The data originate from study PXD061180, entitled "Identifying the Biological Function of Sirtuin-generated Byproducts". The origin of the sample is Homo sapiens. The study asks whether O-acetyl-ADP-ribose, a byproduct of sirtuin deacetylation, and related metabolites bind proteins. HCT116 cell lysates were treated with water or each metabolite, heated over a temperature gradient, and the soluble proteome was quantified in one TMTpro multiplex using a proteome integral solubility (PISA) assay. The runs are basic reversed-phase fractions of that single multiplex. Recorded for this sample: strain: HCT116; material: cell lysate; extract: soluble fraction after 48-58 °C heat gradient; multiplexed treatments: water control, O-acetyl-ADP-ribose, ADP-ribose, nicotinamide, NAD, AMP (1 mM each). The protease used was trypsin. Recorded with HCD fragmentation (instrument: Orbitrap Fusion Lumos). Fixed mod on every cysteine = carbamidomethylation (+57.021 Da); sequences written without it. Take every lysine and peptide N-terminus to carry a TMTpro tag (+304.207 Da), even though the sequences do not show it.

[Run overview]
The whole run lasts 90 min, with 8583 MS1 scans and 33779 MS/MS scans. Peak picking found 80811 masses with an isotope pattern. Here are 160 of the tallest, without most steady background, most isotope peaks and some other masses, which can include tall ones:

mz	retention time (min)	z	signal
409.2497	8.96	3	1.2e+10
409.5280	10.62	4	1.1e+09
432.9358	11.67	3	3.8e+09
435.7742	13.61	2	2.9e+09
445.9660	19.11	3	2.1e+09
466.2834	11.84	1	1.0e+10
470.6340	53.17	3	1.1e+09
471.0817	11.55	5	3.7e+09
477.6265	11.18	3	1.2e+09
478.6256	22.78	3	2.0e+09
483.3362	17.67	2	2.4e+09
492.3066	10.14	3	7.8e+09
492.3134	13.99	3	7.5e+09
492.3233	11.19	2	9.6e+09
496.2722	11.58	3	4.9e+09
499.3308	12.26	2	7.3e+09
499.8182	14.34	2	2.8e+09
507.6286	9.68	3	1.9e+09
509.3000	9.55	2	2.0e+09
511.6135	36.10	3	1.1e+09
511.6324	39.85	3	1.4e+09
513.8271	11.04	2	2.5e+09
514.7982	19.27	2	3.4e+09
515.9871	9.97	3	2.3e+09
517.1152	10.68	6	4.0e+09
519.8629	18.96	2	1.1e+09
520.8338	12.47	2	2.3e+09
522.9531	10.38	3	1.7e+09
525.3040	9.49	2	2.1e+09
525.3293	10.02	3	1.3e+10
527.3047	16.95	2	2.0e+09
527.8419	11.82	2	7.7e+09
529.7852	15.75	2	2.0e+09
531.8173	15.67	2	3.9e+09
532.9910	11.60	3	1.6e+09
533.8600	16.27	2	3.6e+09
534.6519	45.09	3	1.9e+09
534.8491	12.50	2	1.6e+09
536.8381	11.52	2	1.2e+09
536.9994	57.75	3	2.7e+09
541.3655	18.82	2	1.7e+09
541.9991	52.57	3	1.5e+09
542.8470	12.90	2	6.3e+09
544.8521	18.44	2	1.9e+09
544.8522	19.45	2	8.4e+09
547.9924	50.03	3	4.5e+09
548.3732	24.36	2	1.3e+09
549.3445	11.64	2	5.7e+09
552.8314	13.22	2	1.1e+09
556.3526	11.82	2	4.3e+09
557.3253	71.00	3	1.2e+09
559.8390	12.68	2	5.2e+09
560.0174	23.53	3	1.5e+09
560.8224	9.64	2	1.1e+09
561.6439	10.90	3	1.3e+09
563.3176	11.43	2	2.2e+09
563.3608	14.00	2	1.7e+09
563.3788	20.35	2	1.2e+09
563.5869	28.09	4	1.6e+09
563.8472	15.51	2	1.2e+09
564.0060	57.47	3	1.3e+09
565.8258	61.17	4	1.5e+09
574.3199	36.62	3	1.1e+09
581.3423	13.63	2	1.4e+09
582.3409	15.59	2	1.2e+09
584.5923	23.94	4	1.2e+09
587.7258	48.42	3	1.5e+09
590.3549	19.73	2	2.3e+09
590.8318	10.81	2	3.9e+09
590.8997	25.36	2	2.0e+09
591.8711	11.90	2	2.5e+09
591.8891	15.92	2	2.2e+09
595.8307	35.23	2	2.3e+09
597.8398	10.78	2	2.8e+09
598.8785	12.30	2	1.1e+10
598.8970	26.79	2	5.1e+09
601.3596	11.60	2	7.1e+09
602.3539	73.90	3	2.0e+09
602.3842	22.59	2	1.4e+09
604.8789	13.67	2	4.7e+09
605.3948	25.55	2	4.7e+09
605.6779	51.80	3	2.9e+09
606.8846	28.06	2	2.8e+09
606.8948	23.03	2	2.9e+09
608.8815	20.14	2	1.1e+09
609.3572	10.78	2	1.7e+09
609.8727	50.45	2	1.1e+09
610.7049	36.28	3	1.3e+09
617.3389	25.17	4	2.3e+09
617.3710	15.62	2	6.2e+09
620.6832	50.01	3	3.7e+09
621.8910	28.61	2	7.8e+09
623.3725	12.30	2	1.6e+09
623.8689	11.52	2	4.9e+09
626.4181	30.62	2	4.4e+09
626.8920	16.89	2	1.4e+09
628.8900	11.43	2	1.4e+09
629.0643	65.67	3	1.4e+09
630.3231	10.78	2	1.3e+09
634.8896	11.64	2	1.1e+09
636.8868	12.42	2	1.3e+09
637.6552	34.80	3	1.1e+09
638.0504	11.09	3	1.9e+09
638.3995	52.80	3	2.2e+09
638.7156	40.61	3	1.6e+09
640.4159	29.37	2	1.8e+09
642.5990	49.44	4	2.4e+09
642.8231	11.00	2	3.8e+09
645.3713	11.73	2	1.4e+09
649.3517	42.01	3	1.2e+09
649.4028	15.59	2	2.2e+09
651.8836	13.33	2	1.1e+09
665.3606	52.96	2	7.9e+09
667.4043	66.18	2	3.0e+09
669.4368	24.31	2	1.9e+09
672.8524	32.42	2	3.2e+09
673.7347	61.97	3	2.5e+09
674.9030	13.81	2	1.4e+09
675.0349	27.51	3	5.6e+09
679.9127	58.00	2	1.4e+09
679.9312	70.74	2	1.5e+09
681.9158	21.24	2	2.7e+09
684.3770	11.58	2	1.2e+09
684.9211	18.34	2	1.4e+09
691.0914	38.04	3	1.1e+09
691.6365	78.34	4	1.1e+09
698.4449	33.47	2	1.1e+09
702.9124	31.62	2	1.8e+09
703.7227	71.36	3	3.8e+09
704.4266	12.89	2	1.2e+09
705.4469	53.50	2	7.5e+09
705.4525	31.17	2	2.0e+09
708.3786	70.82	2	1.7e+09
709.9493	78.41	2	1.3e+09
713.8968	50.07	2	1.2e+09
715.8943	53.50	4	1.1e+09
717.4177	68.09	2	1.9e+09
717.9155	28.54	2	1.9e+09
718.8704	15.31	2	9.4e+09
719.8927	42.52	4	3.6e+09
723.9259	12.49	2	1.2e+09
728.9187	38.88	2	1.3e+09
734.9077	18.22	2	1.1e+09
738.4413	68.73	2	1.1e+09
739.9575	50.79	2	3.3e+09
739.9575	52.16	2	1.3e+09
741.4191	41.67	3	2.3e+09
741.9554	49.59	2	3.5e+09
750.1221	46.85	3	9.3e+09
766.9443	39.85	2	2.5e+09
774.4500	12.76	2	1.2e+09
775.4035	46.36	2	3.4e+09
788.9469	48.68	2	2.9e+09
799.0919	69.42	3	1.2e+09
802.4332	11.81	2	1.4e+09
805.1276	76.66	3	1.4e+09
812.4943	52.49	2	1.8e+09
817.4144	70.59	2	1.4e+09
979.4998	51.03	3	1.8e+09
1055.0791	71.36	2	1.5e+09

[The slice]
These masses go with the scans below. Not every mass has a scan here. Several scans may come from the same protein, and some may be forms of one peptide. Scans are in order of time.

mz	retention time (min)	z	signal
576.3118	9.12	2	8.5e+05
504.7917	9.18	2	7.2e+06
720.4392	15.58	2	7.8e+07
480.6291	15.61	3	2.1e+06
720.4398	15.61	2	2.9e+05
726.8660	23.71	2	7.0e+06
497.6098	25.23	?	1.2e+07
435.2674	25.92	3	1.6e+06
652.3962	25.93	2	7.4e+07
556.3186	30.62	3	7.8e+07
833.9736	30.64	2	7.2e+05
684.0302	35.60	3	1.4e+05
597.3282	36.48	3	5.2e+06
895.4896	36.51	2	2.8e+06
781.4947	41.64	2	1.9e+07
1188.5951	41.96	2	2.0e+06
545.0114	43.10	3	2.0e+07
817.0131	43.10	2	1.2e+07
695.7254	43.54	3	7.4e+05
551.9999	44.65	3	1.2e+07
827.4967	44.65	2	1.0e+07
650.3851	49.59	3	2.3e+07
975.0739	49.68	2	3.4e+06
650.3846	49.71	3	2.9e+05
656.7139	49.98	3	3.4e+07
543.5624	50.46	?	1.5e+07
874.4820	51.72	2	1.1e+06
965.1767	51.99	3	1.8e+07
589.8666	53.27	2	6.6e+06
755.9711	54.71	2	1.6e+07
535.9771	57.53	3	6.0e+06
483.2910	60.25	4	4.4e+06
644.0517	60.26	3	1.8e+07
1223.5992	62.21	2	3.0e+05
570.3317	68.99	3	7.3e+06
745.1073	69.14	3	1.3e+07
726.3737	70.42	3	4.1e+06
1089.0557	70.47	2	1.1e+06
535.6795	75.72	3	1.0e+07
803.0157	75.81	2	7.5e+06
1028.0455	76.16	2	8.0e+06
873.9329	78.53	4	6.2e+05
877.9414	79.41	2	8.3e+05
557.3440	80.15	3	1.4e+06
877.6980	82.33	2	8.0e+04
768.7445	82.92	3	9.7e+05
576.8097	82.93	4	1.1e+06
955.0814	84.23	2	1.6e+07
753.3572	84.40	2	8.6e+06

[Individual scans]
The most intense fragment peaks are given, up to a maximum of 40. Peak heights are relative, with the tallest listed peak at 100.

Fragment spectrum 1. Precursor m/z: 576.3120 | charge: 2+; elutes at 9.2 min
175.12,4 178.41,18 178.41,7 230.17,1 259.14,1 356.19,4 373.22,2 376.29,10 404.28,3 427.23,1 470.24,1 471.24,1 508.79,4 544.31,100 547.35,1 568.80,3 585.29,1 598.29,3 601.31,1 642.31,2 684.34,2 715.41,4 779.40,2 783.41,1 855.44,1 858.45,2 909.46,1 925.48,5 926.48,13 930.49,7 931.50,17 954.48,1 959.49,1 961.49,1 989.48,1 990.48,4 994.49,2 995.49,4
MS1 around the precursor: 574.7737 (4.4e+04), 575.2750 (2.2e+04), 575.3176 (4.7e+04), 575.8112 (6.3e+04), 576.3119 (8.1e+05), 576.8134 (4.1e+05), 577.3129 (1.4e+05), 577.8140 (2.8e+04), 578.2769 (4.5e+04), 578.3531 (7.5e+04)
Interpreted peaks: 544.31 [parent-64^2+] | 376.29 [a1] | 175.12 [y1] | 356.19 [y3-17] | 715.41 [b4-64] | 404.28 [b1] | 779.40 [b4] | 684.34 [y6-64] | 373.22 [y3] | 858.45 [b5-18] | 470.24 [y4-17] | 601.31 [y5] | 959.49 [b6-18] | 259.14 [y2-17]
Candidates:
- VM(ox)NNPTR - 0.65
- another sequence or form - 0.35
From: Interleukin enhancer-binding factor 2 (ILF2, Q12905), if the peptide is right

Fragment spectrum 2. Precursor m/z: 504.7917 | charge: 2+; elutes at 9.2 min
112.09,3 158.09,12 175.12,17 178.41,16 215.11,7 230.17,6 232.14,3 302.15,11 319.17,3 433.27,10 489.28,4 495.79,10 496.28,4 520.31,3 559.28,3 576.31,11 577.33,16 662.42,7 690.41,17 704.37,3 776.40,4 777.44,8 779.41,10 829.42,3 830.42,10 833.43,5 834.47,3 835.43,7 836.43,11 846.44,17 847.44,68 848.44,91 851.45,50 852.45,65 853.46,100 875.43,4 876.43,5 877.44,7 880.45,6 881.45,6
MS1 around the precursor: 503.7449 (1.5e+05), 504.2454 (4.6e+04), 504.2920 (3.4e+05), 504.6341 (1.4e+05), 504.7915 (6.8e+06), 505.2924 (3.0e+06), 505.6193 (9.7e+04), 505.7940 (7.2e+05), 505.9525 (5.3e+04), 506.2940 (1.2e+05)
Interpreted peaks: 175.12 [y1] | 690.41 [b4] | 577.33 [b3] | 158.09 [y1-17] | 302.15 [y3-17] | 576.31 [y6] | 433.27 [b1] | 495.79 [parent-18^2+] | 777.44 [b5] | 662.42 [a4] | 215.11 [y2-17] | 489.28 [y5] | 496.28 [parent-17^2+] | 520.31 [b2] | 232.14 [y2] | 319.17 [y3] | 834.47 [b6] | 559.28 [y6-17] | 112.09 [Imm-R-17]
Candidates:
- QSGLSGR - 0.85
- another sequence or form - 0.15

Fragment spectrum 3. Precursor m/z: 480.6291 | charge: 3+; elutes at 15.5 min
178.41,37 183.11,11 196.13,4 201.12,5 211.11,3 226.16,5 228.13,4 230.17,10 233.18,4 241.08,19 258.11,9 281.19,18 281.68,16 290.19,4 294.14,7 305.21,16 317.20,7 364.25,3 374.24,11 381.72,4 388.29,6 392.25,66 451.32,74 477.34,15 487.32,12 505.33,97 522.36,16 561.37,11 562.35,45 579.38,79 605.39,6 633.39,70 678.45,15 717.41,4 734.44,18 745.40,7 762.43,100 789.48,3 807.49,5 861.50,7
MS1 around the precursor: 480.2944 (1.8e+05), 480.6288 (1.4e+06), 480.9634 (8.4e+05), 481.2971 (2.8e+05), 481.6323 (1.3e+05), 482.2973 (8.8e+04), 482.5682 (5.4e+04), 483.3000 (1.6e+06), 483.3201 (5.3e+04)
Interpreted peaks: 762.43 [b4] | 505.33 [b2] | 579.38 [y2] | 451.32 [y1] | 633.39 [b3] | 392.25 [b1] | 562.35 [y2-17] | 734.44 [a4] | 281.68 [y2-17^2+] | 305.21 [intact tag] | 477.34 [a2] | 678.45 [y3] | 487.32 [b2-18] | 561.37 [y2-18] | 258.11 [internal-QE] | 861.50 [b5] | 745.40 [b4-17] | 605.39 [a3] | 807.49 [y4] | 226.16 [y1^2+] | 290.19 [y2^2+] | 228.13 [internal-VQ] | 364.25 [a1] | 789.48 [y4-18]
Candidates:
- SIQEVQK - 0.98
From: Exosome RNA helicase MTR4 (MTREX, P42285)

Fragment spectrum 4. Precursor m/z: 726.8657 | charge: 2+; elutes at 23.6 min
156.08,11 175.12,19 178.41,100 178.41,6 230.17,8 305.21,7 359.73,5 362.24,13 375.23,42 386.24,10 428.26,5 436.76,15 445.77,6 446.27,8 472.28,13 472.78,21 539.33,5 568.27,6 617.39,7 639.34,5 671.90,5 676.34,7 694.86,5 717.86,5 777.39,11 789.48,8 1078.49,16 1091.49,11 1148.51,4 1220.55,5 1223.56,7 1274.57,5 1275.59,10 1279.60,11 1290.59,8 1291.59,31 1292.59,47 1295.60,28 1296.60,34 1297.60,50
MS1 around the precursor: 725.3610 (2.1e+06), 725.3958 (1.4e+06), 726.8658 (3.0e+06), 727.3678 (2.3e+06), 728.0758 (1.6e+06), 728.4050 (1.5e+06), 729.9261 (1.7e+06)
Interpreted peaks: 375.23 [y3] | 175.12 [y1] | 1078.49 [b7] | 362.24 [b1] | 1091.49 [y9] | 777.39 [b5] | 305.21 [intact tag] | 676.34 [b4] | 717.86 [parent-18^2+]
Candidates:
- GPGCTWDSLR - 0.99
From: RISC-loading complex subunit TARBP2 (TARBP2, Q15633)

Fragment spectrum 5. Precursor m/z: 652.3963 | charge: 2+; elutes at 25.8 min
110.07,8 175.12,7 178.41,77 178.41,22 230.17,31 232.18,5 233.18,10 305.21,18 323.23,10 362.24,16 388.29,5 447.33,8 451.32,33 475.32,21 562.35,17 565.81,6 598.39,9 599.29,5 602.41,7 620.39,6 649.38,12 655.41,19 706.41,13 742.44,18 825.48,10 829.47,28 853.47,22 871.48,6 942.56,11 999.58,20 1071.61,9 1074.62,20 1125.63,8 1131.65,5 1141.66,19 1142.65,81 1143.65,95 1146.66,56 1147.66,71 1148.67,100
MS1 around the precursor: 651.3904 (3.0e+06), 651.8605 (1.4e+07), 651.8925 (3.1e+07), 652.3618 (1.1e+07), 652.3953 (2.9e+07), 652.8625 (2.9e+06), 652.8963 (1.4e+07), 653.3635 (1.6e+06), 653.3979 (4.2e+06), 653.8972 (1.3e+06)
Interpreted peaks: 451.32 [y1] | 829.47 [y5] | 853.47 [b6] | 475.32 [b2] | 655.41 [y3] | 305.21 [intact tag] | 742.44 [y4] | 562.35 [b3] | 362.24 [b1] | 706.41 [b5] | 649.38 [b4] | 942.56 [y6] | 825.48 [a6] | 598.39 [y2] | 447.33 [a2]
Candidates:
- GLSSGFK - 0.99
From: Probable E3 ubiquitin-protein ligase IRF2BPL (IRF2BPL, Q9H1B7)

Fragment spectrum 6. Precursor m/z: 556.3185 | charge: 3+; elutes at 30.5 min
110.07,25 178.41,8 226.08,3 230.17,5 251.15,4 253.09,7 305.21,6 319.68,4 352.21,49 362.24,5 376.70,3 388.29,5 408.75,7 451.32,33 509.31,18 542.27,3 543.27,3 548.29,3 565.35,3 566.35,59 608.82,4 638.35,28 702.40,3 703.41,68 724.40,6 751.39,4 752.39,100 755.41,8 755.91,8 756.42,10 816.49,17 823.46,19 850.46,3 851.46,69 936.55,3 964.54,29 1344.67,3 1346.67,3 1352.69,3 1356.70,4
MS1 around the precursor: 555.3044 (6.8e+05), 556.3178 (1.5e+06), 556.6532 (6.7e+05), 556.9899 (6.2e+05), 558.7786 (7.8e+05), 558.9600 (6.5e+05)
Interpreted peaks: 752.39 [b4] | 851.46 [b5] | 703.41 [y3] | 566.35 [y2] | 352.21 [y3^2+] | 451.32 [y1] | 964.54 [b6] | 638.35 [b3] | 110.07 [Imm-H] | 823.46 [a5] | 509.31 [b2] | 816.49 [y4] | 253.09 [internal-HD] | 408.75 [y4^2+] | 724.40 [a4] | 305.21 [intact tag] | 362.24 [b1] | 251.15 [internal-IH] | 608.82 [b8^2+] | 936.55 [a6]
Candidates:
- GFENVIHDK - 0.99
From: Nuclear autoantigen Sp-100 (SP100, P23497)

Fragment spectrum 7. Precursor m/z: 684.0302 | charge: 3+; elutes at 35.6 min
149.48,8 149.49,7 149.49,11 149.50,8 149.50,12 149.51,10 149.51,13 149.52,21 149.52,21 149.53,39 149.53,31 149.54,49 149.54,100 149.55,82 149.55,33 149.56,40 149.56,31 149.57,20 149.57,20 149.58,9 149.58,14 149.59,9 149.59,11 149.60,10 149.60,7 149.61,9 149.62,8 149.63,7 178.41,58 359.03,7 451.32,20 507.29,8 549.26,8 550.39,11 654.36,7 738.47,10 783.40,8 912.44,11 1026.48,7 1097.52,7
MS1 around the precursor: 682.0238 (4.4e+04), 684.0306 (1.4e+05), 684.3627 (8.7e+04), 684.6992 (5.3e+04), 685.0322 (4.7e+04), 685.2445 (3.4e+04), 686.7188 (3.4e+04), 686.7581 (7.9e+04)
Interpreted peaks: 451.32 [y1] | 550.39 [y2] | 912.44 [b4] | 738.47 [y4] | 783.40 [b3] | 507.29 [b1] | 654.36 [b2] | 1026.48 [b5] | 1097.52 [b6]
Candidates:
- W(ox)FEENASQSTVK - 0.40
- another sequence or form - 0.60
From: Interleukin enhancer-binding factor 2 (ILF2, Q12905), if the peptide is right

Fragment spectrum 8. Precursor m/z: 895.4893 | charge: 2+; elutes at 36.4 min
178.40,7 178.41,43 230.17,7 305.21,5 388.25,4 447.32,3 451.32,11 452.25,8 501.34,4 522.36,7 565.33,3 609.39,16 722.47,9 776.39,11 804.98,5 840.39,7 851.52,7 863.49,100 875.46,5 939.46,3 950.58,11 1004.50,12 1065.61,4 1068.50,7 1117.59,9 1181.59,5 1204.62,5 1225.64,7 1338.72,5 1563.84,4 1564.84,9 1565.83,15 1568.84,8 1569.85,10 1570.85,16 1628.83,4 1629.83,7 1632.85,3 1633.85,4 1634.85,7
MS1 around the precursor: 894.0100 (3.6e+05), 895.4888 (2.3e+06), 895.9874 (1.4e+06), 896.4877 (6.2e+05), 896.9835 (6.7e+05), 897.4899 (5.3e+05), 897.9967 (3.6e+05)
Interpreted peaks: 863.49 [parent-64^2+] | 609.39 [y3] | 1004.50 [b6-64] | 451.32 [y1] | 950.58 [y6] | 776.39 [b4-64] | 1117.59 [b7-64] | 722.47 [y4] | 452.25 [b1] | 1068.50 [b6] | 851.52 [y5] | 1225.64 [y8] | 840.39 [b4] | 522.36 [y2] | 875.46 [b5-64] | 1338.72 [y9] | 305.21 [intact tag] | 1204.62 [b8-64] | 1181.59 [b7] | 501.34 [b2-64] | 1065.61 [y7] | 939.46 [b5] | 565.33 [b2]
Candidates:
- M(ox)ICDVEISAK - 0.99
From: DNA polymerase alpha catalytic subunit (POLA1, P09884)

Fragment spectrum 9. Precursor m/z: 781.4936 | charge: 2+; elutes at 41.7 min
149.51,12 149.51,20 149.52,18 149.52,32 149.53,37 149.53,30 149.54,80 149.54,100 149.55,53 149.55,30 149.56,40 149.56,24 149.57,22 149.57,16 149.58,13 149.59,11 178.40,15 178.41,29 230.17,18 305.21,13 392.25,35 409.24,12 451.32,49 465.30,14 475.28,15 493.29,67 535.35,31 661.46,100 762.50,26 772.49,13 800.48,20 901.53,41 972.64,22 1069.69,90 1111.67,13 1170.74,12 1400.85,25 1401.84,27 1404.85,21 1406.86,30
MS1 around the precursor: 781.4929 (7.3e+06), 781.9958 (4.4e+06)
Interpreted peaks: 661.46 [y3] | 1069.69 [y7] | 493.29 [b2] | 451.32 [y1] | 901.53 [b6] | 392.25 [b1] | 535.35 [y7^2+] | 762.50 [y4] | 972.64 [y6] | 800.48 [b5] | 475.28 [b2-18] | 465.30 [a2] | 305.21 [intact tag] | 1111.67 [b8] | 772.49 [parent-18^2+] | 1170.74 [y8] | 409.24 [internal-TPPL]
Candidates:
- STPPLTPIK - 0.99
From: ERBB receptor feedback inhibitor 1 (ERRFI1, Q9UJM3)

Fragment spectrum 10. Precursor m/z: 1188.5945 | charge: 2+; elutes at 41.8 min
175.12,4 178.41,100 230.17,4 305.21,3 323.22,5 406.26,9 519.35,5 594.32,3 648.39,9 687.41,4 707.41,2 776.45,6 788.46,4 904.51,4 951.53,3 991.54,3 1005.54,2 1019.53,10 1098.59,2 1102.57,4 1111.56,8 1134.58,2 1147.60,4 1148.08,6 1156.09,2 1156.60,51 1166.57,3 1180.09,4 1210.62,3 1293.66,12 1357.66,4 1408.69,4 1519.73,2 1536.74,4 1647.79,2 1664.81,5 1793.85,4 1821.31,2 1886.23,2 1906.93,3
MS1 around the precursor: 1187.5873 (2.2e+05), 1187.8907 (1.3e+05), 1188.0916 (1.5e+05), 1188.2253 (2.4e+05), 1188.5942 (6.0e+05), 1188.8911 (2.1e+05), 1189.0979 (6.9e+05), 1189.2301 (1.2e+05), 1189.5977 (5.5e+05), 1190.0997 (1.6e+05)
Interpreted peaks: 1156.60 [parent-64^2+] | 1293.66 [y11-64] | 1019.53 [b6] | 648.39 [b3] | 406.26 [b1] | 1111.56 [y9] | 776.45 [b4] | 519.35 [b2] | 1664.81 [y14-64] | 1180.09 [parent-17^2+] | 904.51 [b5] | 1408.69 [y12-64] | 1536.74 [y13-64] | 687.41 [y6] | 1102.57 [b7-64] | 1793.85 [y15-64] | 788.46 [y7] | 1357.66 [y11] | 175.12 [y1] | 951.53 [y8] | 305.21 [intact tag] | 1210.62 [y10] | 1906.93 [y16-64] | 991.54 [a6] | 1166.57 [b7]
Candidates:
- TLEQQDM(ox)VCYTAQTLVR - 0.99
From: Interleukin enhancer-binding factor 2 (ILF2, Q12905)

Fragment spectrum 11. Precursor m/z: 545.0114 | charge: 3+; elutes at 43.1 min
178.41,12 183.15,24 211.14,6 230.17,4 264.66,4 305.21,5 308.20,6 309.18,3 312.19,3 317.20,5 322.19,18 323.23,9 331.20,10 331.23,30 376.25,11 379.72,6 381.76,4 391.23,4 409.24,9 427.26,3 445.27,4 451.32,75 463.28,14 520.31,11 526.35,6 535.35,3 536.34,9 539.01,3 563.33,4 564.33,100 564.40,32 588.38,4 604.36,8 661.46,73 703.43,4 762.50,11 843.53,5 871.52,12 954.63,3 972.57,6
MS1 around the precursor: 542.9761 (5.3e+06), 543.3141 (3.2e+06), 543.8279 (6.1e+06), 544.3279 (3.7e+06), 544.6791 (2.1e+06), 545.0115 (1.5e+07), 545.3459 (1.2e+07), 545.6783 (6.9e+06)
Relative to scan 9, the neutral mass is about 71.04 Da heavier. Shared peaks include scan 9's y1, y3, y4 and y7^2+. Shifted by that mass: that scan's b1 to 463.28 (b2 here), b2 to 564.33 (b3 here), b5 to 871.52 (b6 here), b6 to 972.57 (b7 here).
Interpreted peaks: 564.33 [b3] | 451.32 [y1] | 661.46 [y3] | 564.40 [y2] | 331.23 [y3^2+] | 183.15 [internal-PL-28] | 463.28 [b2] | 871.52 [b6] | 376.25 [b1] | 762.50 [y4] | 536.34 [a3] | 409.24 [internal-TPPL] | 211.14 [internal-PL] | 526.35 [y7-18^2+] | 308.20 [internal-PPL] | 972.57 [b7] | 843.53 [a6] | 305.21 [intact tag] | 445.27 [b2-18] | 381.76 [y4^2+] | 539.01 [parent-18^3+] | 312.19 [internal-PLT] | 954.63 [y6-18] | 535.35 [y7^2+]
Candidates:
- ASTPPLTPIK - 0.99
From: ERBB receptor feedback inhibitor 1 (ERRFI1, Q9UJM3)

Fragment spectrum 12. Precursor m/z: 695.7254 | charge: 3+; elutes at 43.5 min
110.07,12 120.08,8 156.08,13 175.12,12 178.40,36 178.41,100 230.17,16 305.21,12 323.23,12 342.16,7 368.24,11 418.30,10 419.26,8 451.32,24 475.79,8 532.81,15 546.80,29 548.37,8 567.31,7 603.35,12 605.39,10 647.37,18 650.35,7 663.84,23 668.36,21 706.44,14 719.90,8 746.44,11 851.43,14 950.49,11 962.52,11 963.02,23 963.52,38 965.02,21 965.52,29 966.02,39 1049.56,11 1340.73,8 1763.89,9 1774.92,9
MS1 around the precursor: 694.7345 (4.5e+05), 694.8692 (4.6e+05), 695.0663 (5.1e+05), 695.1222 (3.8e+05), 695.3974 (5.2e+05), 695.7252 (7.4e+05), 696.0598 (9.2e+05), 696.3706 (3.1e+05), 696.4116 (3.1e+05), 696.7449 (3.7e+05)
Interpreted peaks: 647.37 [b3] | 305.21 [intact tag] | 175.12 [y1] | 962.52 [y5-17] | 368.24 [y3^2+] | 746.44 [b4] | 719.90 [y9^2+] | 120.08 [Imm-F] | 419.26 [b1]
Candidates:
- NIDVFNVEDQKR - 0.90
From: Golgi membrane protein 1 (GOLM1, Q8NBJ4)

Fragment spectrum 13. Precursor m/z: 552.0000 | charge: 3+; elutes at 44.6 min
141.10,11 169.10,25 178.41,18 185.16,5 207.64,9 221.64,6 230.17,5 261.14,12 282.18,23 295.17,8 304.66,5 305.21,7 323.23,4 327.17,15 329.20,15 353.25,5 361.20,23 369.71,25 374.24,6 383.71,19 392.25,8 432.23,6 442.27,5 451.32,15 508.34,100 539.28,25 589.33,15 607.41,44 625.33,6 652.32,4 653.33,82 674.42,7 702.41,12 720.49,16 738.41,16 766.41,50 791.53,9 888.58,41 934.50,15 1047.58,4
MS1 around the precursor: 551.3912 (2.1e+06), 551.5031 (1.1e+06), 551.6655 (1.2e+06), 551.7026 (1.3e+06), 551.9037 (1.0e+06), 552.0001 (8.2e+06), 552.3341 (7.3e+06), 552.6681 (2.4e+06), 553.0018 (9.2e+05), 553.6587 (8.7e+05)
Interpreted peaks: 508.34 [y2] | 653.33 [b3] | 766.41 [b4] | 607.41 [y3] | 888.58 [y6] | 539.28 [b2] | 169.10 [internal-PA] | 282.18 [internal-IPA] | 720.49 [y4] | 738.41 [a4] | 451.32 [y1] | 934.50 [b6] | 589.33 [b3-64] | 702.41 [b4-64] | 141.10 [internal-PA-28] | 791.53 [y5] | 392.25 [b1] | 305.21 [intact tag] | 625.33 [a3] | 1047.58 [b7]
Candidates:
- SM(ox)NIPALVGK - 0.99
From: Serine palmitoyltransferase 2 (SPTLC2, O15270) (or a close relative)

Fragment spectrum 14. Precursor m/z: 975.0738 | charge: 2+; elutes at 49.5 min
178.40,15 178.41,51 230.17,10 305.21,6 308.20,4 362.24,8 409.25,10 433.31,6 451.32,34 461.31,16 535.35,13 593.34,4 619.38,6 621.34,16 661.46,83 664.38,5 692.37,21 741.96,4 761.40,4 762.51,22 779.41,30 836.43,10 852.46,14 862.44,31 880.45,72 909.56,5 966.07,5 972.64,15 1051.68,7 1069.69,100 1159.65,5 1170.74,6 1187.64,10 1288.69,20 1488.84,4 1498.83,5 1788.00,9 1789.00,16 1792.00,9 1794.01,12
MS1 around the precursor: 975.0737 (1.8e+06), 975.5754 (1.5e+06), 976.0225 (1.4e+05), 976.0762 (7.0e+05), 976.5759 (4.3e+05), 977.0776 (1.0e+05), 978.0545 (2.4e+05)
Compared with scan 11, this peptide measures about 316.12 Da heavier. Recurring here: scan 11's y1, y3, y4 and y7^2+. Moved by the same mass: scan 11's b1 to 692.37 (b4 here), b2 to 779.41 (b5 here), b3 to 880.45 (b6 here), b6 to 1187.64 (b9 here), b7 to 1288.69 (b10 here).
Interpreted peaks: 1069.69 [y7] | 661.46 [y3] | 880.45 [b6] | 451.32 [y1] | 862.44 [b6-18] | 779.41 [b5] | 762.51 [y4] | 692.37 [b4] | 1288.69 [b10] | 461.31 [b2] | 621.34 [b3] | 972.64 [y6] | 852.46 [a6] | 535.35 [y7^2+] | 1187.64 [b9] | 409.25 [internal-TPPL] | 362.24 [b1] | 1051.68 [y7-18] | 433.31 [a2] | 305.21 [intact tag] | 1170.74 [y8] | 619.38 [internal-PPLTPI] | 664.38 [a4] | 966.07 [parent-18^2+] | 1498.83 [b12] | 1159.65 [a9] | 593.34 [a3] | 308.20 [internal-PPL] | 1488.84 [y11] | 761.40 [b5-18]
Candidates:
- GVCASTPPLTPIK - 0.99
From: ERBB receptor feedback inhibitor 1 (ERRFI1, Q9UJM3)

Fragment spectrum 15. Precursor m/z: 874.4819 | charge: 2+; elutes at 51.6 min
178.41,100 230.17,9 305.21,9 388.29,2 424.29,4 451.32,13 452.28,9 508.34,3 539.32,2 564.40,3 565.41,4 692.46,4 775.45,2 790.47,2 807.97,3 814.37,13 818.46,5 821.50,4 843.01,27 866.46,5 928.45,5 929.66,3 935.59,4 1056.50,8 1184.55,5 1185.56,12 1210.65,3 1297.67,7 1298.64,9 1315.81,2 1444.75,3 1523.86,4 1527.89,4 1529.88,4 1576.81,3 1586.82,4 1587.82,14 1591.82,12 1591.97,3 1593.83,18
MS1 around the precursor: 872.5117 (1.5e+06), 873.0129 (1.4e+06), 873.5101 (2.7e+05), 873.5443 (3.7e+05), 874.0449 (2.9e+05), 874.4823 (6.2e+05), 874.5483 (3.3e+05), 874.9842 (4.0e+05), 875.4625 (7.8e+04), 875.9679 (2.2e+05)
Interpreted peaks: 451.32 [y1] | 814.37 [b4] | 452.28 [b1] | 305.21 [intact tag] | 1056.50 [b6] | 1184.55 [b7] | 821.50 [y4] | 424.29 [a1] | 692.46 [y3] | 564.40 [y2] | 539.32 [b2]
Candidates:
- FSCDIEQLK - 0.99
From: SPATS2-like protein (SPATS2L, Q9NUQ6)

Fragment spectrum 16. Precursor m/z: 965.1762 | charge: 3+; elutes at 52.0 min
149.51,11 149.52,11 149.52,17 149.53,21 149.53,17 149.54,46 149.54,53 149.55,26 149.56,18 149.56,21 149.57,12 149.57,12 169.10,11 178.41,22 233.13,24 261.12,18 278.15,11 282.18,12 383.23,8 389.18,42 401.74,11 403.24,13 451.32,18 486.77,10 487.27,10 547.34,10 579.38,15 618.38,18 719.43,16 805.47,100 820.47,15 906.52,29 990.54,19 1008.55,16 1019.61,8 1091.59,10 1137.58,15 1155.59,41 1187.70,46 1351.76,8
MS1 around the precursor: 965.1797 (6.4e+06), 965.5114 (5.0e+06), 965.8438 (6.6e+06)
Interpreted peaks: 805.47 [y4] | 1187.70 [y8] | 389.18 [internal-PYQ] | 1155.59 [b8] | 906.52 [y5] | 233.13 [internal-PY-28] | 990.54 [b7-18] | 618.38 [b3] | 451.32 [y1] | 261.12 [internal-PY] | 1008.55 [b7] | 719.43 [b4] | 1137.58 [b8-18] | 820.47 [b5] | 579.38 [y2] | 403.24 [y4^2+] | 282.18 [internal-PAL] | 169.10 [internal-PA] | 1091.59 [b8-64] | 547.34 [b2] | 1019.61 [y6] | 383.23 [internal-PALT]
Candidates:
- ELATTSTM(ox)PYQYPALTPEQK - 0.99
From: Isoform 2 of Fructose-bisphosphate aldolase A (ALDOA, P04075-2)

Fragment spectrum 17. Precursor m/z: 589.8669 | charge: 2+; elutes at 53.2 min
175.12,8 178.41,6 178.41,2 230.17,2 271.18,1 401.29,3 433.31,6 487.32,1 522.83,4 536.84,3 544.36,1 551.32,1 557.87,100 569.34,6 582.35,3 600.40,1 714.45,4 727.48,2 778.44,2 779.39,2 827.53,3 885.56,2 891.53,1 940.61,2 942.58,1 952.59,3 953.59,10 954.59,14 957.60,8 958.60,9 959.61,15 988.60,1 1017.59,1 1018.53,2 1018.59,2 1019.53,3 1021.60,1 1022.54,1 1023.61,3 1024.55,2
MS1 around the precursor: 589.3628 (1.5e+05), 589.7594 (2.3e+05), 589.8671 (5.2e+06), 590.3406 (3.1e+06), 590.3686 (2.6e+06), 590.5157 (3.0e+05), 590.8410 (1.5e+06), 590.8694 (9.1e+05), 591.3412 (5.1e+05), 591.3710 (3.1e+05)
Interpreted peaks: 557.87 [parent-64^2+] | 175.12 [y1] | 714.45 [b4-64] | 401.29 [y3] | 827.53 [b5-64] | 778.44 [b4] | 727.48 [y6] | 940.61 [b6-64] | 551.32 [b2] | 891.53 [b5] | 487.32 [b2-64] | 271.18 [y2-17] | 600.40 [b3-64]
Candidates:
- M(ox)VLNLLR - 0.80
- another sequence or form - 0.20
From: Exosome RNA helicase MTR4 (MTREX, P42285), if the peptide is right

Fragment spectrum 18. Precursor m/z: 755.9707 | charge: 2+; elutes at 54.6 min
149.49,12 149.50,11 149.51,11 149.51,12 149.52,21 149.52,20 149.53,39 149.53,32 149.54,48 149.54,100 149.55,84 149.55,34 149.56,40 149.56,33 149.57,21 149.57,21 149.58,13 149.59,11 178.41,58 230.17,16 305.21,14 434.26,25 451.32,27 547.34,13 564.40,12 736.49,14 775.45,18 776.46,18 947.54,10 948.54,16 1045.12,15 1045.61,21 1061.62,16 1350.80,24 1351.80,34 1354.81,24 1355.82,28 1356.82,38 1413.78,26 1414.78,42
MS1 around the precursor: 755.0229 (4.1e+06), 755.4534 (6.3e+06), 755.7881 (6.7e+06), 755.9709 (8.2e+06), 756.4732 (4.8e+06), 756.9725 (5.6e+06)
Interpreted peaks: 451.32 [y1] | 434.26 [b1] | 775.45 [b4] | 305.21 [intact tag] | 736.49 [y4] | 547.34 [b2] | 564.40 [y2] | 947.54 [b6]
Candidates:
- EILDTALK - 0.90
From: Serine palmitoyltransferase 2 (SPTLC2, O15270)

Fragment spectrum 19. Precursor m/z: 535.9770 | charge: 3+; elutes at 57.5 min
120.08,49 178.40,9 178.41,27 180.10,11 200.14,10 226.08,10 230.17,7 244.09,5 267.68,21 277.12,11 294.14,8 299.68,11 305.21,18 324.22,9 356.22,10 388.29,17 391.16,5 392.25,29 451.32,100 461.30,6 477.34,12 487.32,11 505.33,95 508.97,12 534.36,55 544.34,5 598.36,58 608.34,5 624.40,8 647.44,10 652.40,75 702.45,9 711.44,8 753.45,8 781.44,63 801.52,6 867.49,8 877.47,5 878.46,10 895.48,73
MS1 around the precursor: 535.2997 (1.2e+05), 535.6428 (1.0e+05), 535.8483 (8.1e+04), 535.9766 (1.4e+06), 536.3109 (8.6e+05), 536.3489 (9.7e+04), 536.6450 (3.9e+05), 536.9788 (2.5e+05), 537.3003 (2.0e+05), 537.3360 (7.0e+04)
Interpreted peaks: 451.32 [y1] | 505.33 [b2] | 652.40 [b3] | 895.48 [b5] | 781.44 [b4] | 598.36 [y2] | 534.36 [y2-64] | 120.08 [Imm-F] | 392.25 [b1] | 267.68 [y2-64^2+] | 305.21 [intact tag] | 477.34 [a2] | 487.32 [b2-18] | 277.12 [internal-FE] | 299.68 [y2^2+] | 878.46 [b5-17] | 226.08 [internal-EN-18] | 356.22 [y3^2+] | 647.44 [y3-64] | 324.22 [y3-64^2+] | 624.40 [a3] | 867.49 [a5] | 753.45 [a4] | 711.44 [y3] | 244.09 [internal-EN] | 877.47 [b5-18] | 391.16 [internal-FEN]
Candidates:
- SIFENLM(ox)K - 0.99
From: Phosphatidylinositol-3,5-bisphosphate 3-phosphatase MTMR2 (MTMR2, Q13614)

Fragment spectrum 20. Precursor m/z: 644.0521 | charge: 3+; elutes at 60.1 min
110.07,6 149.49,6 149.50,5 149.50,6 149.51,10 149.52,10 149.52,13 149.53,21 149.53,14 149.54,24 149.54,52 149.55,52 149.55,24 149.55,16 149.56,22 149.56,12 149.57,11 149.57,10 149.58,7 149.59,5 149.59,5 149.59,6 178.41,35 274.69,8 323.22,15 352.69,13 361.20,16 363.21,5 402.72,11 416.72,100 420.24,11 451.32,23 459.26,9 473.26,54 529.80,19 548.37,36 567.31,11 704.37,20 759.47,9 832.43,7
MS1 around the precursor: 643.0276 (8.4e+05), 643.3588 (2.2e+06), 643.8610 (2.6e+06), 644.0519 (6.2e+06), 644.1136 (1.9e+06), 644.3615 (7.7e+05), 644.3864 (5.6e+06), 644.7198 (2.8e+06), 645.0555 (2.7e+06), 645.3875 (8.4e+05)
Interpreted peaks: 416.72 [b4^2+] | 473.26 [b5^2+] | 548.37 [y2] | 451.32 [y1] | 704.37 [b3] | 529.80 [b6^2+] | 323.22 [y3^2+] | 352.69 [b3^2+] | 567.31 [b2] | 420.24 [b1] | 759.47 [y4] | 274.69 [y2^2+] | 832.43 [b4] | 110.07 [Imm-H]
Candidates:
- DFHQLLLNPPK - 0.99
From: Serine/threonine-protein phosphatase 6 regulatory subunit 2 (PPP6R2, O75170)

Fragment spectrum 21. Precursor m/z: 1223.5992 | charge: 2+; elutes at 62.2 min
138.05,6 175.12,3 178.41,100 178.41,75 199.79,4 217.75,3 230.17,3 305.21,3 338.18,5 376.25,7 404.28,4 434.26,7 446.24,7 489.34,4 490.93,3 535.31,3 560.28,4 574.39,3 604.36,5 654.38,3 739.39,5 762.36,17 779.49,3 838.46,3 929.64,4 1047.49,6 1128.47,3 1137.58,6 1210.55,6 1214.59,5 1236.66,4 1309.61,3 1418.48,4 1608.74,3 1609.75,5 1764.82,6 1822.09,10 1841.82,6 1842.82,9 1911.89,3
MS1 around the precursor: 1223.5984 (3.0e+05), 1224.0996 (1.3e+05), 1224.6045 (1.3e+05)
Interpreted peaks: 762.36 [y7] | 446.24 [y4] | 434.26 [b1] | 1210.55 [y11] | 1764.82 [y17] | 1047.49 [y10] | 1137.58 [b8] | 1214.59 [parent-18^2+] | 739.39 [b4] | 1609.75 [y15 isotope] | 560.28 [y5] | 1236.66 [b9] | 535.31 [b2] | 1309.61 [y12] | 1608.74 [y15] | 305.21 [intact tag] | 838.46 [b5] | 1911.89 [y18] | 654.38 [a3] | 175.12 [y1]
Candidates:
- ETFGVNNAVYGIDAMNPSSR - 0.99
From: Eukaryotic translation initiation factor 3 subunit J (EIF3J, O75822)

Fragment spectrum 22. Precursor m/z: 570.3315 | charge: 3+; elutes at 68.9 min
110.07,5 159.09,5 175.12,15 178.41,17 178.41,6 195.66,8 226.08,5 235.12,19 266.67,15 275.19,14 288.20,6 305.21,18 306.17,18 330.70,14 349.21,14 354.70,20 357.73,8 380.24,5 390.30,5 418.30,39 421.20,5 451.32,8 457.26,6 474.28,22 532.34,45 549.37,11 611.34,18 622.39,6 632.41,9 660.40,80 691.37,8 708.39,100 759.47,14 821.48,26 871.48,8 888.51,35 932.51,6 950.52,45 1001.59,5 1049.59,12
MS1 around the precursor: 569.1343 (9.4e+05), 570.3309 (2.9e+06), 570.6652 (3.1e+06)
Interpreted peaks: 708.39 [y5] | 660.40 [b3] | 950.52 [y7] | 532.34 [b2] | 418.30 [b1] | 888.51 [b5] | 821.48 [y6] | 474.28 [y3] | 354.70 [y5^2+] | 235.12 [internal-PH] | 305.21 [intact tag] | 611.34 [y4] | 306.17 [y4^2+] | 175.12 [y1] | 759.47 [b4] | 1049.59 [y8] | 632.41 [a3] | 691.37 [y5-17] | 871.48 [b5-17] | 932.51 [y7-18] | 288.20 [y2] | 457.26 [y3-17] | 390.30 [a1] | 110.07 [Imm-H] | 421.20 [internal-PHW] | 159.09 [Imm-W] | 1001.59 [b6]
Candidates:
- LNQVELPHWLR - 0.99
From: Phosphatidylserine decarboxylase proenzyme, mitochondrial (PISD, Q9UG56)

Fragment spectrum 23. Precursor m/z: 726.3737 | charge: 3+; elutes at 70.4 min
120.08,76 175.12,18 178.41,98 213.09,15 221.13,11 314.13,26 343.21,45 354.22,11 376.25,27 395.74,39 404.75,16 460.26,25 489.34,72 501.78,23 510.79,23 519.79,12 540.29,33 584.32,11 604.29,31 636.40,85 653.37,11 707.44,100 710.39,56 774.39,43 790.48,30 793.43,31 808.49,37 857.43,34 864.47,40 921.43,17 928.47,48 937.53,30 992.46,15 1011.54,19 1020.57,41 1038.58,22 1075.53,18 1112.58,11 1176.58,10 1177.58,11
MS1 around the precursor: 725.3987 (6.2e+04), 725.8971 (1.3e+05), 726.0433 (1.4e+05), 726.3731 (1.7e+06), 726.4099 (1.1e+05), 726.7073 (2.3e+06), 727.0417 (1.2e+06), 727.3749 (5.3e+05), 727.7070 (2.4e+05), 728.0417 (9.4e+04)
Interpreted peaks: 707.44 [b4] | 636.40 [b3] | 120.08 [Imm-F] | 489.34 [b2] | 710.39 [y7-64] | 928.47 [y9-64] | 343.21 [y3] | 774.39 [y7] | 1020.57 [b7-18] | 808.49 [b5] | 857.43 [y8-64] | 540.29 [y5-64] | 604.29 [y5] | 937.53 [b6] | 790.48 [b5-18] | 376.25 [b1] | 1038.58 [b7] | 175.12 [y1] | 1075.53 [y10-64] | 921.43 [y8] | 992.46 [y9] | 653.37 [y6-64] | 1177.58 [y11-64 isotope] | 1176.58 [y11-64]
Candidates:
- ALFATETFAM(ox)GINM(ox)PAR - 0.99
From: Exosome RNA helicase MTR4 (MTREX, P42285)

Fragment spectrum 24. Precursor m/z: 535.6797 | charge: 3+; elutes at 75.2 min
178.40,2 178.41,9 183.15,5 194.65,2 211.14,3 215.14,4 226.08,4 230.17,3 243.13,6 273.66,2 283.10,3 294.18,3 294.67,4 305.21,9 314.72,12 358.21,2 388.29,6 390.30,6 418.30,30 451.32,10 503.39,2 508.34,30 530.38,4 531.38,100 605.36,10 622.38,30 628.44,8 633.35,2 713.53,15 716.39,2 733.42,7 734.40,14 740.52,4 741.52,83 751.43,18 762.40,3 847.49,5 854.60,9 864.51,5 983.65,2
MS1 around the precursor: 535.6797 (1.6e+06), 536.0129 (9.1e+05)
Interpreted peaks: 531.38 [b2] | 741.52 [b4] | 508.34 [y2] | 622.38 [y3] | 418.30 [b1] | 751.43 [y4] | 713.53 [a4] | 734.40 [y4-17] | 451.32 [y1] | 605.36 [y3-17] | 305.21 [intact tag] | 854.60 [b5] | 628.44 [b3] | 733.42 [y4-18] | 243.13 [internal-IE] | 390.30 [a1] | 864.51 [y5] | 847.49 [y5-17] | 183.15 [internal-LP-28] | 215.14 [internal-IE-28] | 211.14 [internal-LP] | 503.39 [a2] | 983.65 [b6]
Candidates:
- ILPIIENGK - 0.99
From: ERBB receptor feedback inhibitor 1 (ERRFI1, Q9UJM3)

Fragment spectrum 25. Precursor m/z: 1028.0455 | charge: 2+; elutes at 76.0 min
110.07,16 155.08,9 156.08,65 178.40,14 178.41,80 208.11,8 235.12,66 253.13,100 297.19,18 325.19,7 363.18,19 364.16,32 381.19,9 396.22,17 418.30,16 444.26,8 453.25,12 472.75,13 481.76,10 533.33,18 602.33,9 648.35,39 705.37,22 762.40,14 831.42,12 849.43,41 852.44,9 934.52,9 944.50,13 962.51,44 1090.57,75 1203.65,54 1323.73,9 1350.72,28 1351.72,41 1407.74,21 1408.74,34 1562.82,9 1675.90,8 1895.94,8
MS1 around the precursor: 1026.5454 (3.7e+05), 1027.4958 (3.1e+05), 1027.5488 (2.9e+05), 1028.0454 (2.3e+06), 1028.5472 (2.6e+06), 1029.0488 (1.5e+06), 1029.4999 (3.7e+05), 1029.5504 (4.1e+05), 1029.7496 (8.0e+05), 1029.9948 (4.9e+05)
Interpreted peaks: 253.13 [y2] | 1090.57 [b7] | 235.12 [y2-18] | 156.08 [y1] | 1203.65 [b8] | 962.51 [b6] | 1351.72 [b9 isotope] | 849.43 [b5] | 648.35 [b3] | 1408.74 [b10 isotope] | 364.16 [y3-17] | 1350.72 [b9] | 705.37 [y7] | 1407.74 [b10] | 363.18 [y3-18] | 533.33 [b2] | 396.22 [internal-PGIQ] | 110.07 [Imm-H] | 418.30 [b1] | 762.40 [b4] | 944.50 [b6-18] | 831.42 [b5-18] | 934.52 [a6] | 155.08 [internal-GP] | 381.19 [y3] | 852.44 [y8] | 325.19 [internal-GPGI]
Candidates:
- LDDNSIQLFGPGIQPH - 0.99
From: Afadin (AFDN, P55196)

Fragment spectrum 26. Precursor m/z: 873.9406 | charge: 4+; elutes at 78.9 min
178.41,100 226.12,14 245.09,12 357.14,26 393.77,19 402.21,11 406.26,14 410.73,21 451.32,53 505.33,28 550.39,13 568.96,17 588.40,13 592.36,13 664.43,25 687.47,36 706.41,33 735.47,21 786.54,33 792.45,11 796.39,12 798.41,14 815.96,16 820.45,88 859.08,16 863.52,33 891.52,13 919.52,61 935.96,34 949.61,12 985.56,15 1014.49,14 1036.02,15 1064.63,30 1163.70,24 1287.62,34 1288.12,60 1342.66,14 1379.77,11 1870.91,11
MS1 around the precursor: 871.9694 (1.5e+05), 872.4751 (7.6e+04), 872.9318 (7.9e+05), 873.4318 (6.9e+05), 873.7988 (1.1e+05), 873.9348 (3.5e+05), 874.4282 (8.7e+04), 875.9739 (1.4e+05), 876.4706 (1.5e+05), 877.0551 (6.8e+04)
Interpreted peaks: -
Candidates: unknown

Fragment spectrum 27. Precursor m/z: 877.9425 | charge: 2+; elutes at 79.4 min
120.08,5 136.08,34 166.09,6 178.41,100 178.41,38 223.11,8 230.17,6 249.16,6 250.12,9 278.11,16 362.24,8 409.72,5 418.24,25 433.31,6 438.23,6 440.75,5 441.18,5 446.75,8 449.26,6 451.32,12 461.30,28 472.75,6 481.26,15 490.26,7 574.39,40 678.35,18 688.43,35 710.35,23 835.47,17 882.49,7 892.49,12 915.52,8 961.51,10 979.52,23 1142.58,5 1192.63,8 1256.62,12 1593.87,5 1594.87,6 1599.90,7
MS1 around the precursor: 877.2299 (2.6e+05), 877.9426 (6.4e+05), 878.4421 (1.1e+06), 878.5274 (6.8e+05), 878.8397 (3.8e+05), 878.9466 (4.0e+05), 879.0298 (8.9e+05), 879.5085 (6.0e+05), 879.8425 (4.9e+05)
Interpreted peaks: 574.39 [b3] | 688.43 [b4] | 136.08 [Imm-Y] | 461.30 [b2] | 979.52 [b7] | 835.47 [b5] | 278.11 [internal-YN] | 892.49 [b6] | 1256.62 [b9] | 961.51 [b7-18] | 250.12 [internal-YN-28] | 915.52 [b7-64] | 1192.63 [b9-64] | 362.24 [b1] | 223.11 [y2] | 433.31 [a2] | 166.09 [y1] | 120.08 [Imm-F] | 1142.58 [b8] | 441.18 [internal-YNY]
Candidates:
- GVINM(ox)GSYNYLGF - 0.99
From: Serine palmitoyltransferase 2 (SPTLC2, O15270)

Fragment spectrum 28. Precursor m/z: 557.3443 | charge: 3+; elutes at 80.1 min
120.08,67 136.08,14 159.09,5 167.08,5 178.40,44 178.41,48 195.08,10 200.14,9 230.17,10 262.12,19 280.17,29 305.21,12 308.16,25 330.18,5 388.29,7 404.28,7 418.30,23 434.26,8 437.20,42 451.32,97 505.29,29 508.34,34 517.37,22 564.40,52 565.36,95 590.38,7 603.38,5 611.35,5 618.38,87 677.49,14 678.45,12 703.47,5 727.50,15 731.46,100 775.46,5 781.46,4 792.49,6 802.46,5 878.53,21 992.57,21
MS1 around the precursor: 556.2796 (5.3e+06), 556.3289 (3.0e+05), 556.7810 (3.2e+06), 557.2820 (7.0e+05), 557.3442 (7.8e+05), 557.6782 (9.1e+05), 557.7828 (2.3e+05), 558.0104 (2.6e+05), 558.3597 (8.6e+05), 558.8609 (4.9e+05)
Interpreted peaks: 731.46 [b4] | 451.32 [y1] | 565.36 [y3] | 618.38 [b3] | 120.08 [Imm-F] | 508.34 [y2] | 505.29 [b2] | 878.53 [b5] | 992.57 [b6] | 262.12 [internal-FN] | 678.45 [y4] | 305.21 [intact tag] | 434.26 [b1] | 590.38 [a3] | 792.49 [y5] | 703.47 [a4] | 775.46 [y5-17]
Candidates:
- EALLFNLGGK - 0.99
From: Transmembrane ascorbate-dependent reductase CYB561 (CYB561, P49447)

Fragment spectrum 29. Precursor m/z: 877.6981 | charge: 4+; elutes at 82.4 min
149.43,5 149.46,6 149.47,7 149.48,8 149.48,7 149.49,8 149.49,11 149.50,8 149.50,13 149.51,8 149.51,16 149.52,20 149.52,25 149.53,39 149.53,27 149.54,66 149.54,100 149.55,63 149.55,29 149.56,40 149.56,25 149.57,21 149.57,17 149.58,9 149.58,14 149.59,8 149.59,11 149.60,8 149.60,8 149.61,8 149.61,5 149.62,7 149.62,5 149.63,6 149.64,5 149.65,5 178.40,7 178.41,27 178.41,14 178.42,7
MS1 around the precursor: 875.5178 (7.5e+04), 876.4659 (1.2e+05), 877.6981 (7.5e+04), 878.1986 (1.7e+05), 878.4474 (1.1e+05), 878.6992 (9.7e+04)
Interpreted peaks: -
Candidates: unidentified

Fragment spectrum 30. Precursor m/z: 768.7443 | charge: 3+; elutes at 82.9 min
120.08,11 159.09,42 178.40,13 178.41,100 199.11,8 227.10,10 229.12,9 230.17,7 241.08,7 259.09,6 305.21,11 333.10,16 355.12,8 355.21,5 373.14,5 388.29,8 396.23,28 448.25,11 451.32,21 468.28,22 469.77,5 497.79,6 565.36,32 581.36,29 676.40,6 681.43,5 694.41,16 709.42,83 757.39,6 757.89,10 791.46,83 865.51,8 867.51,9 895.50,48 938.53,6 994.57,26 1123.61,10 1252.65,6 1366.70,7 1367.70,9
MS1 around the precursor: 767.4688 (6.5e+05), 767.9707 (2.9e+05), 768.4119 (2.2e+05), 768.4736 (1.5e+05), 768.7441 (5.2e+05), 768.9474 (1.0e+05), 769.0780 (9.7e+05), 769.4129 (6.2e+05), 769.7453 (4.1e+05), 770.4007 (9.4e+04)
Interpreted peaks: 709.42 [b3] | 791.46 [y4] | 895.50 [b4] | 159.09 [Imm-W] | 565.36 [y2] | 581.36 [b2] | 396.23 [y4^2+] | 994.57 [b5] | 468.28 [b1] | 451.32 [y1] | 694.41 [y3] | 120.08 [Imm-F] | 305.21 [intact tag] | 227.10 [internal-PE] | 1123.61 [b6] | 1367.70 [b8 isotope] | 867.51 [a4] | 229.12 [internal-VE] | 355.12 [internal-EEN-18] | 199.11 [internal-PE-28] | 1366.70 [b8] | 241.08 [internal-EE-18] | 676.40 [y3-18] | 259.09 [internal-EE] | 1252.65 [b7] | 938.53 [y5] | 373.14 [internal-EEN] | 681.43 [a3] | 469.77 [y5^2+]
Candidates:
- YIQWVEENFPENK - 0.99
From: Mitotic checkpoint serine/threonine-protein kinase BUB1 (BUB1, O43683)

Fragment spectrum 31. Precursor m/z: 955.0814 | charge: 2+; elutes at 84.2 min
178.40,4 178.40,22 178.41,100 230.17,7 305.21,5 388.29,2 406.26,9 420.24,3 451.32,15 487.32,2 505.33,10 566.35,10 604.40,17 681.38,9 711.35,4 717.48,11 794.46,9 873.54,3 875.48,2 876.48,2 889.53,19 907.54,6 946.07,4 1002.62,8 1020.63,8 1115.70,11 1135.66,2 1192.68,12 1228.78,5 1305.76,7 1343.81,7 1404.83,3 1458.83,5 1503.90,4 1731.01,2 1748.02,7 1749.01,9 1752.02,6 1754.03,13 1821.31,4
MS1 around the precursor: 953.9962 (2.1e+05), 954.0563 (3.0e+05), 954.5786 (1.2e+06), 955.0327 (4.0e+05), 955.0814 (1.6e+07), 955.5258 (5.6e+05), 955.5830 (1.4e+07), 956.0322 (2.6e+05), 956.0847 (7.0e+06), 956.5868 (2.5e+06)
Interpreted peaks: 889.53 [b6] | 604.40 [b3] | 451.32 [y1] | 1192.68 [y8] | 1115.70 [b8] | 717.48 [b4] | 566.35 [y2] | 505.33 [b2] | 406.26 [b1] | 681.38 [y3] | 794.46 [y4] | 1002.62 [b7] | 1020.63 [y6] | 1343.81 [b10] | 1305.76 [y9] | 907.54 [y5] | 305.21 [intact tag] | 1228.78 [b9] | 1458.83 [b11] | 1503.90 [y11] | 946.07 [parent-18^2+] | 1404.83 [y10] | 1135.66 [y7] | 487.32 [b2-18]
Candidates:
- TVVLGDLLIDDK - 0.99
From: 5'(3')-deoxyribonucleotidase, cytosolic type (NT5C, Q8TCD5)

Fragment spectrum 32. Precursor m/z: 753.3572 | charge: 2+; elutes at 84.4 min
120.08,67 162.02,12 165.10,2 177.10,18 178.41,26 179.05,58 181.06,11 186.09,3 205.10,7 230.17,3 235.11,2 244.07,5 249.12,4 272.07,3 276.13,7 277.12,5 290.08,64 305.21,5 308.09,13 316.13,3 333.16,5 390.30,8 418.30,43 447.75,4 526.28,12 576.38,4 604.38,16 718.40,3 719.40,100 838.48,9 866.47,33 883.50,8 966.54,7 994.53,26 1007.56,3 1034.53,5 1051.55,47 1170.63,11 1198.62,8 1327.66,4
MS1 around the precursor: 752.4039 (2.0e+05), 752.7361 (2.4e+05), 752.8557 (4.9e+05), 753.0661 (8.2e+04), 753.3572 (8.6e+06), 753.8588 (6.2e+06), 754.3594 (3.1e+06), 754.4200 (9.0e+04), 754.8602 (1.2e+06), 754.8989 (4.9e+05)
Interpreted peaks: 719.40 [b3] | 120.08 [Imm-F] | 290.08 [y2-18] | 179.05 [y1] | 1051.55 [b6] | 418.30 [b1] | 866.47 [b4] | 994.53 [b5] | 177.10 [internal-GF-28] | 604.38 [b2] | 308.09 [y2] | 1170.63 [a7] | 838.48 [a4] | 390.30 [a1] | 1198.62 [b7] | 966.54 [a5] | 276.13 [internal-FQ] | 205.10 [internal-GF] | 277.12 [internal-FE] | 1034.53 [b6-17] | 333.16 [internal-FQG] | 305.21 [intact tag] | 1327.66 [b8] | 249.12 [internal-FE-28] | 576.38 [a2] | 186.09 [internal-QG]
Candidates:
- LWDFQGFEC - 0.99
From: Platelet-activating factor acetylhydrolase IB subunit beta (PAFAH1B1, P43034)

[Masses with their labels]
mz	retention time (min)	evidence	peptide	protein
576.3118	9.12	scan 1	VM(ox)NNPTR (uncertain)	ILF2, if the peptide is right
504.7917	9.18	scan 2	QSGLSGR	-
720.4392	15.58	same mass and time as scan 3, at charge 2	SIQEVQK	MTREX
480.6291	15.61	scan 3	SIQEVQK	MTREX
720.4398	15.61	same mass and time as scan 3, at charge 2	SIQEVQK	MTREX
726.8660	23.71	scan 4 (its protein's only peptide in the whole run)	GPGCTWDSLR	TARBP2 (rests on one peptide)
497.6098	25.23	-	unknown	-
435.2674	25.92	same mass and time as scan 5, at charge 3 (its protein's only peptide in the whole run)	GLSSGFK	IRF2BPL (rests on one peptide)
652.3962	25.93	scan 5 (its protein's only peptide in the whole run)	GLSSGFK	IRF2BPL (rests on one peptide)
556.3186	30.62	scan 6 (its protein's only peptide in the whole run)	GFENVIHDK	SP100 (rests on one peptide)
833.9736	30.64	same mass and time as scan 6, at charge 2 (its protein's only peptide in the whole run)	GFENVIHDK	SP100 (rests on one peptide)
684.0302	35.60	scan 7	W(ox)FEENASQSTVK (only a guess)	ILF2, if the peptide is right
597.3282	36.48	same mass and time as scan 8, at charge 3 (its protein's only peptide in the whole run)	M(ox)ICDVEISAK	POLA1 (rests on one peptide)
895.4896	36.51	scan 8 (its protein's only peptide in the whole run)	M(ox)ICDVEISAK	POLA1 (rests on one peptide)
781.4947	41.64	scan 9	STPPLTPIK	ERRFI1
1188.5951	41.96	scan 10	TLEQQDM(ox)VCYTAQTLVR	ILF2
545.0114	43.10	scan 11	ASTPPLTPIK	ERRFI1
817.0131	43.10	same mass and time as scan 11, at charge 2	ASTPPLTPIK	ERRFI1
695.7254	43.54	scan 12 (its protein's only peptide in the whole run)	NIDVFNVEDQKR	GOLM1 (rests on one peptide)
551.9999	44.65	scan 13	SM(ox)NIPALVGK	SPTLC2 (or a close relative)
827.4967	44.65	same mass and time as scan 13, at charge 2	SM(ox)NIPALVGK	SPTLC2 (or a close relative)
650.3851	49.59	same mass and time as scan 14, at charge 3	GVCASTPPLTPIK	ERRFI1
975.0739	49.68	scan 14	GVCASTPPLTPIK	ERRFI1
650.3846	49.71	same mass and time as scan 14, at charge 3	GVCASTPPLTPIK	ERRFI1
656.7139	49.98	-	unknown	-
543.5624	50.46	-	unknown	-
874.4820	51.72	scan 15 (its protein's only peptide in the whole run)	FSCDIEQLK	SPATS2L (rests on one peptide)
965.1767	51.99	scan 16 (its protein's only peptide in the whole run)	ELATTSTM(ox)PYQYPALTPEQK	ALDOA (rests on one peptide)
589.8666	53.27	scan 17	M(ox)VLNLLR (uncertain)	MTREX, if the peptide is right
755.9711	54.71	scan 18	EILDTALK	SPTLC2
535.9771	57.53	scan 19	SIFENLM(ox)K	MTMR2
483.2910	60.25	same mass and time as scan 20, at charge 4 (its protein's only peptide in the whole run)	DFHQLLLNPPK	PPP6R2 (rests on one peptide)
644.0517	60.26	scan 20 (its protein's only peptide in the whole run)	DFHQLLLNPPK	PPP6R2 (rests on one peptide)
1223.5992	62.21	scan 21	ETFGVNNAVYGIDAMNPSSR	EIF3J
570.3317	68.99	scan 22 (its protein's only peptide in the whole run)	LNQVELPHWLR	PISD (rests on one peptide)
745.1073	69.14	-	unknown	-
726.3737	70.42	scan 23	ALFATETFAM(ox)GINM(ox)PAR	MTREX
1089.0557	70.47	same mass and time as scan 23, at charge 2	ALFATETFAM(ox)GINM(ox)PAR	MTREX
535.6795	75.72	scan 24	ILPIIENGK	ERRFI1
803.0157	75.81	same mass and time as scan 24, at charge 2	ILPIIENGK	ERRFI1
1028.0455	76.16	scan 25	LDDNSIQLFGPGIQPH	AFDN
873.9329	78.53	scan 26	unknown	-
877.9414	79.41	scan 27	GVINM(ox)GSYNYLGF	SPTLC2
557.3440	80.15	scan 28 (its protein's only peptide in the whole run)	EALLFNLGGK	CYB561 (rests on one peptide)
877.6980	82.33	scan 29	unknown	-
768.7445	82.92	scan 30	YIQWVEENFPENK	BUB1
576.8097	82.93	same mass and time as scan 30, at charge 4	YIQWVEENFPENK	BUB1
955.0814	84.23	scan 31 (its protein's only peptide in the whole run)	TVVLGDLLIDDK	NT5C (rests on one peptide)
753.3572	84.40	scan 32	LWDFQGFEC	PAFAH1B1

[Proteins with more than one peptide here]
- Scans 3 and 23: 2 peptides of Exosome RNA helicase MTR4 (MTREX, P42285). These scans cover residues 478-494 and 762-768 of its 1042 residues. Scan 17 may belong here too.
- Scans 9, 11, 14 and 24: 4 peptides of ERBB receptor feedback inhibitor 1 (ERRFI1, Q9UJM3). These scans cover residues 122-134 and 379-387 of its 462 residues.
- Scans 13, 18 and 27: 3 peptides of Serine palmitoyltransferase 2 (SPTLC2, O15270). These scans cover residues 169-181, 243-252 and 519-526 of its 562 residues. 1 of the peptides could also come from a close relative.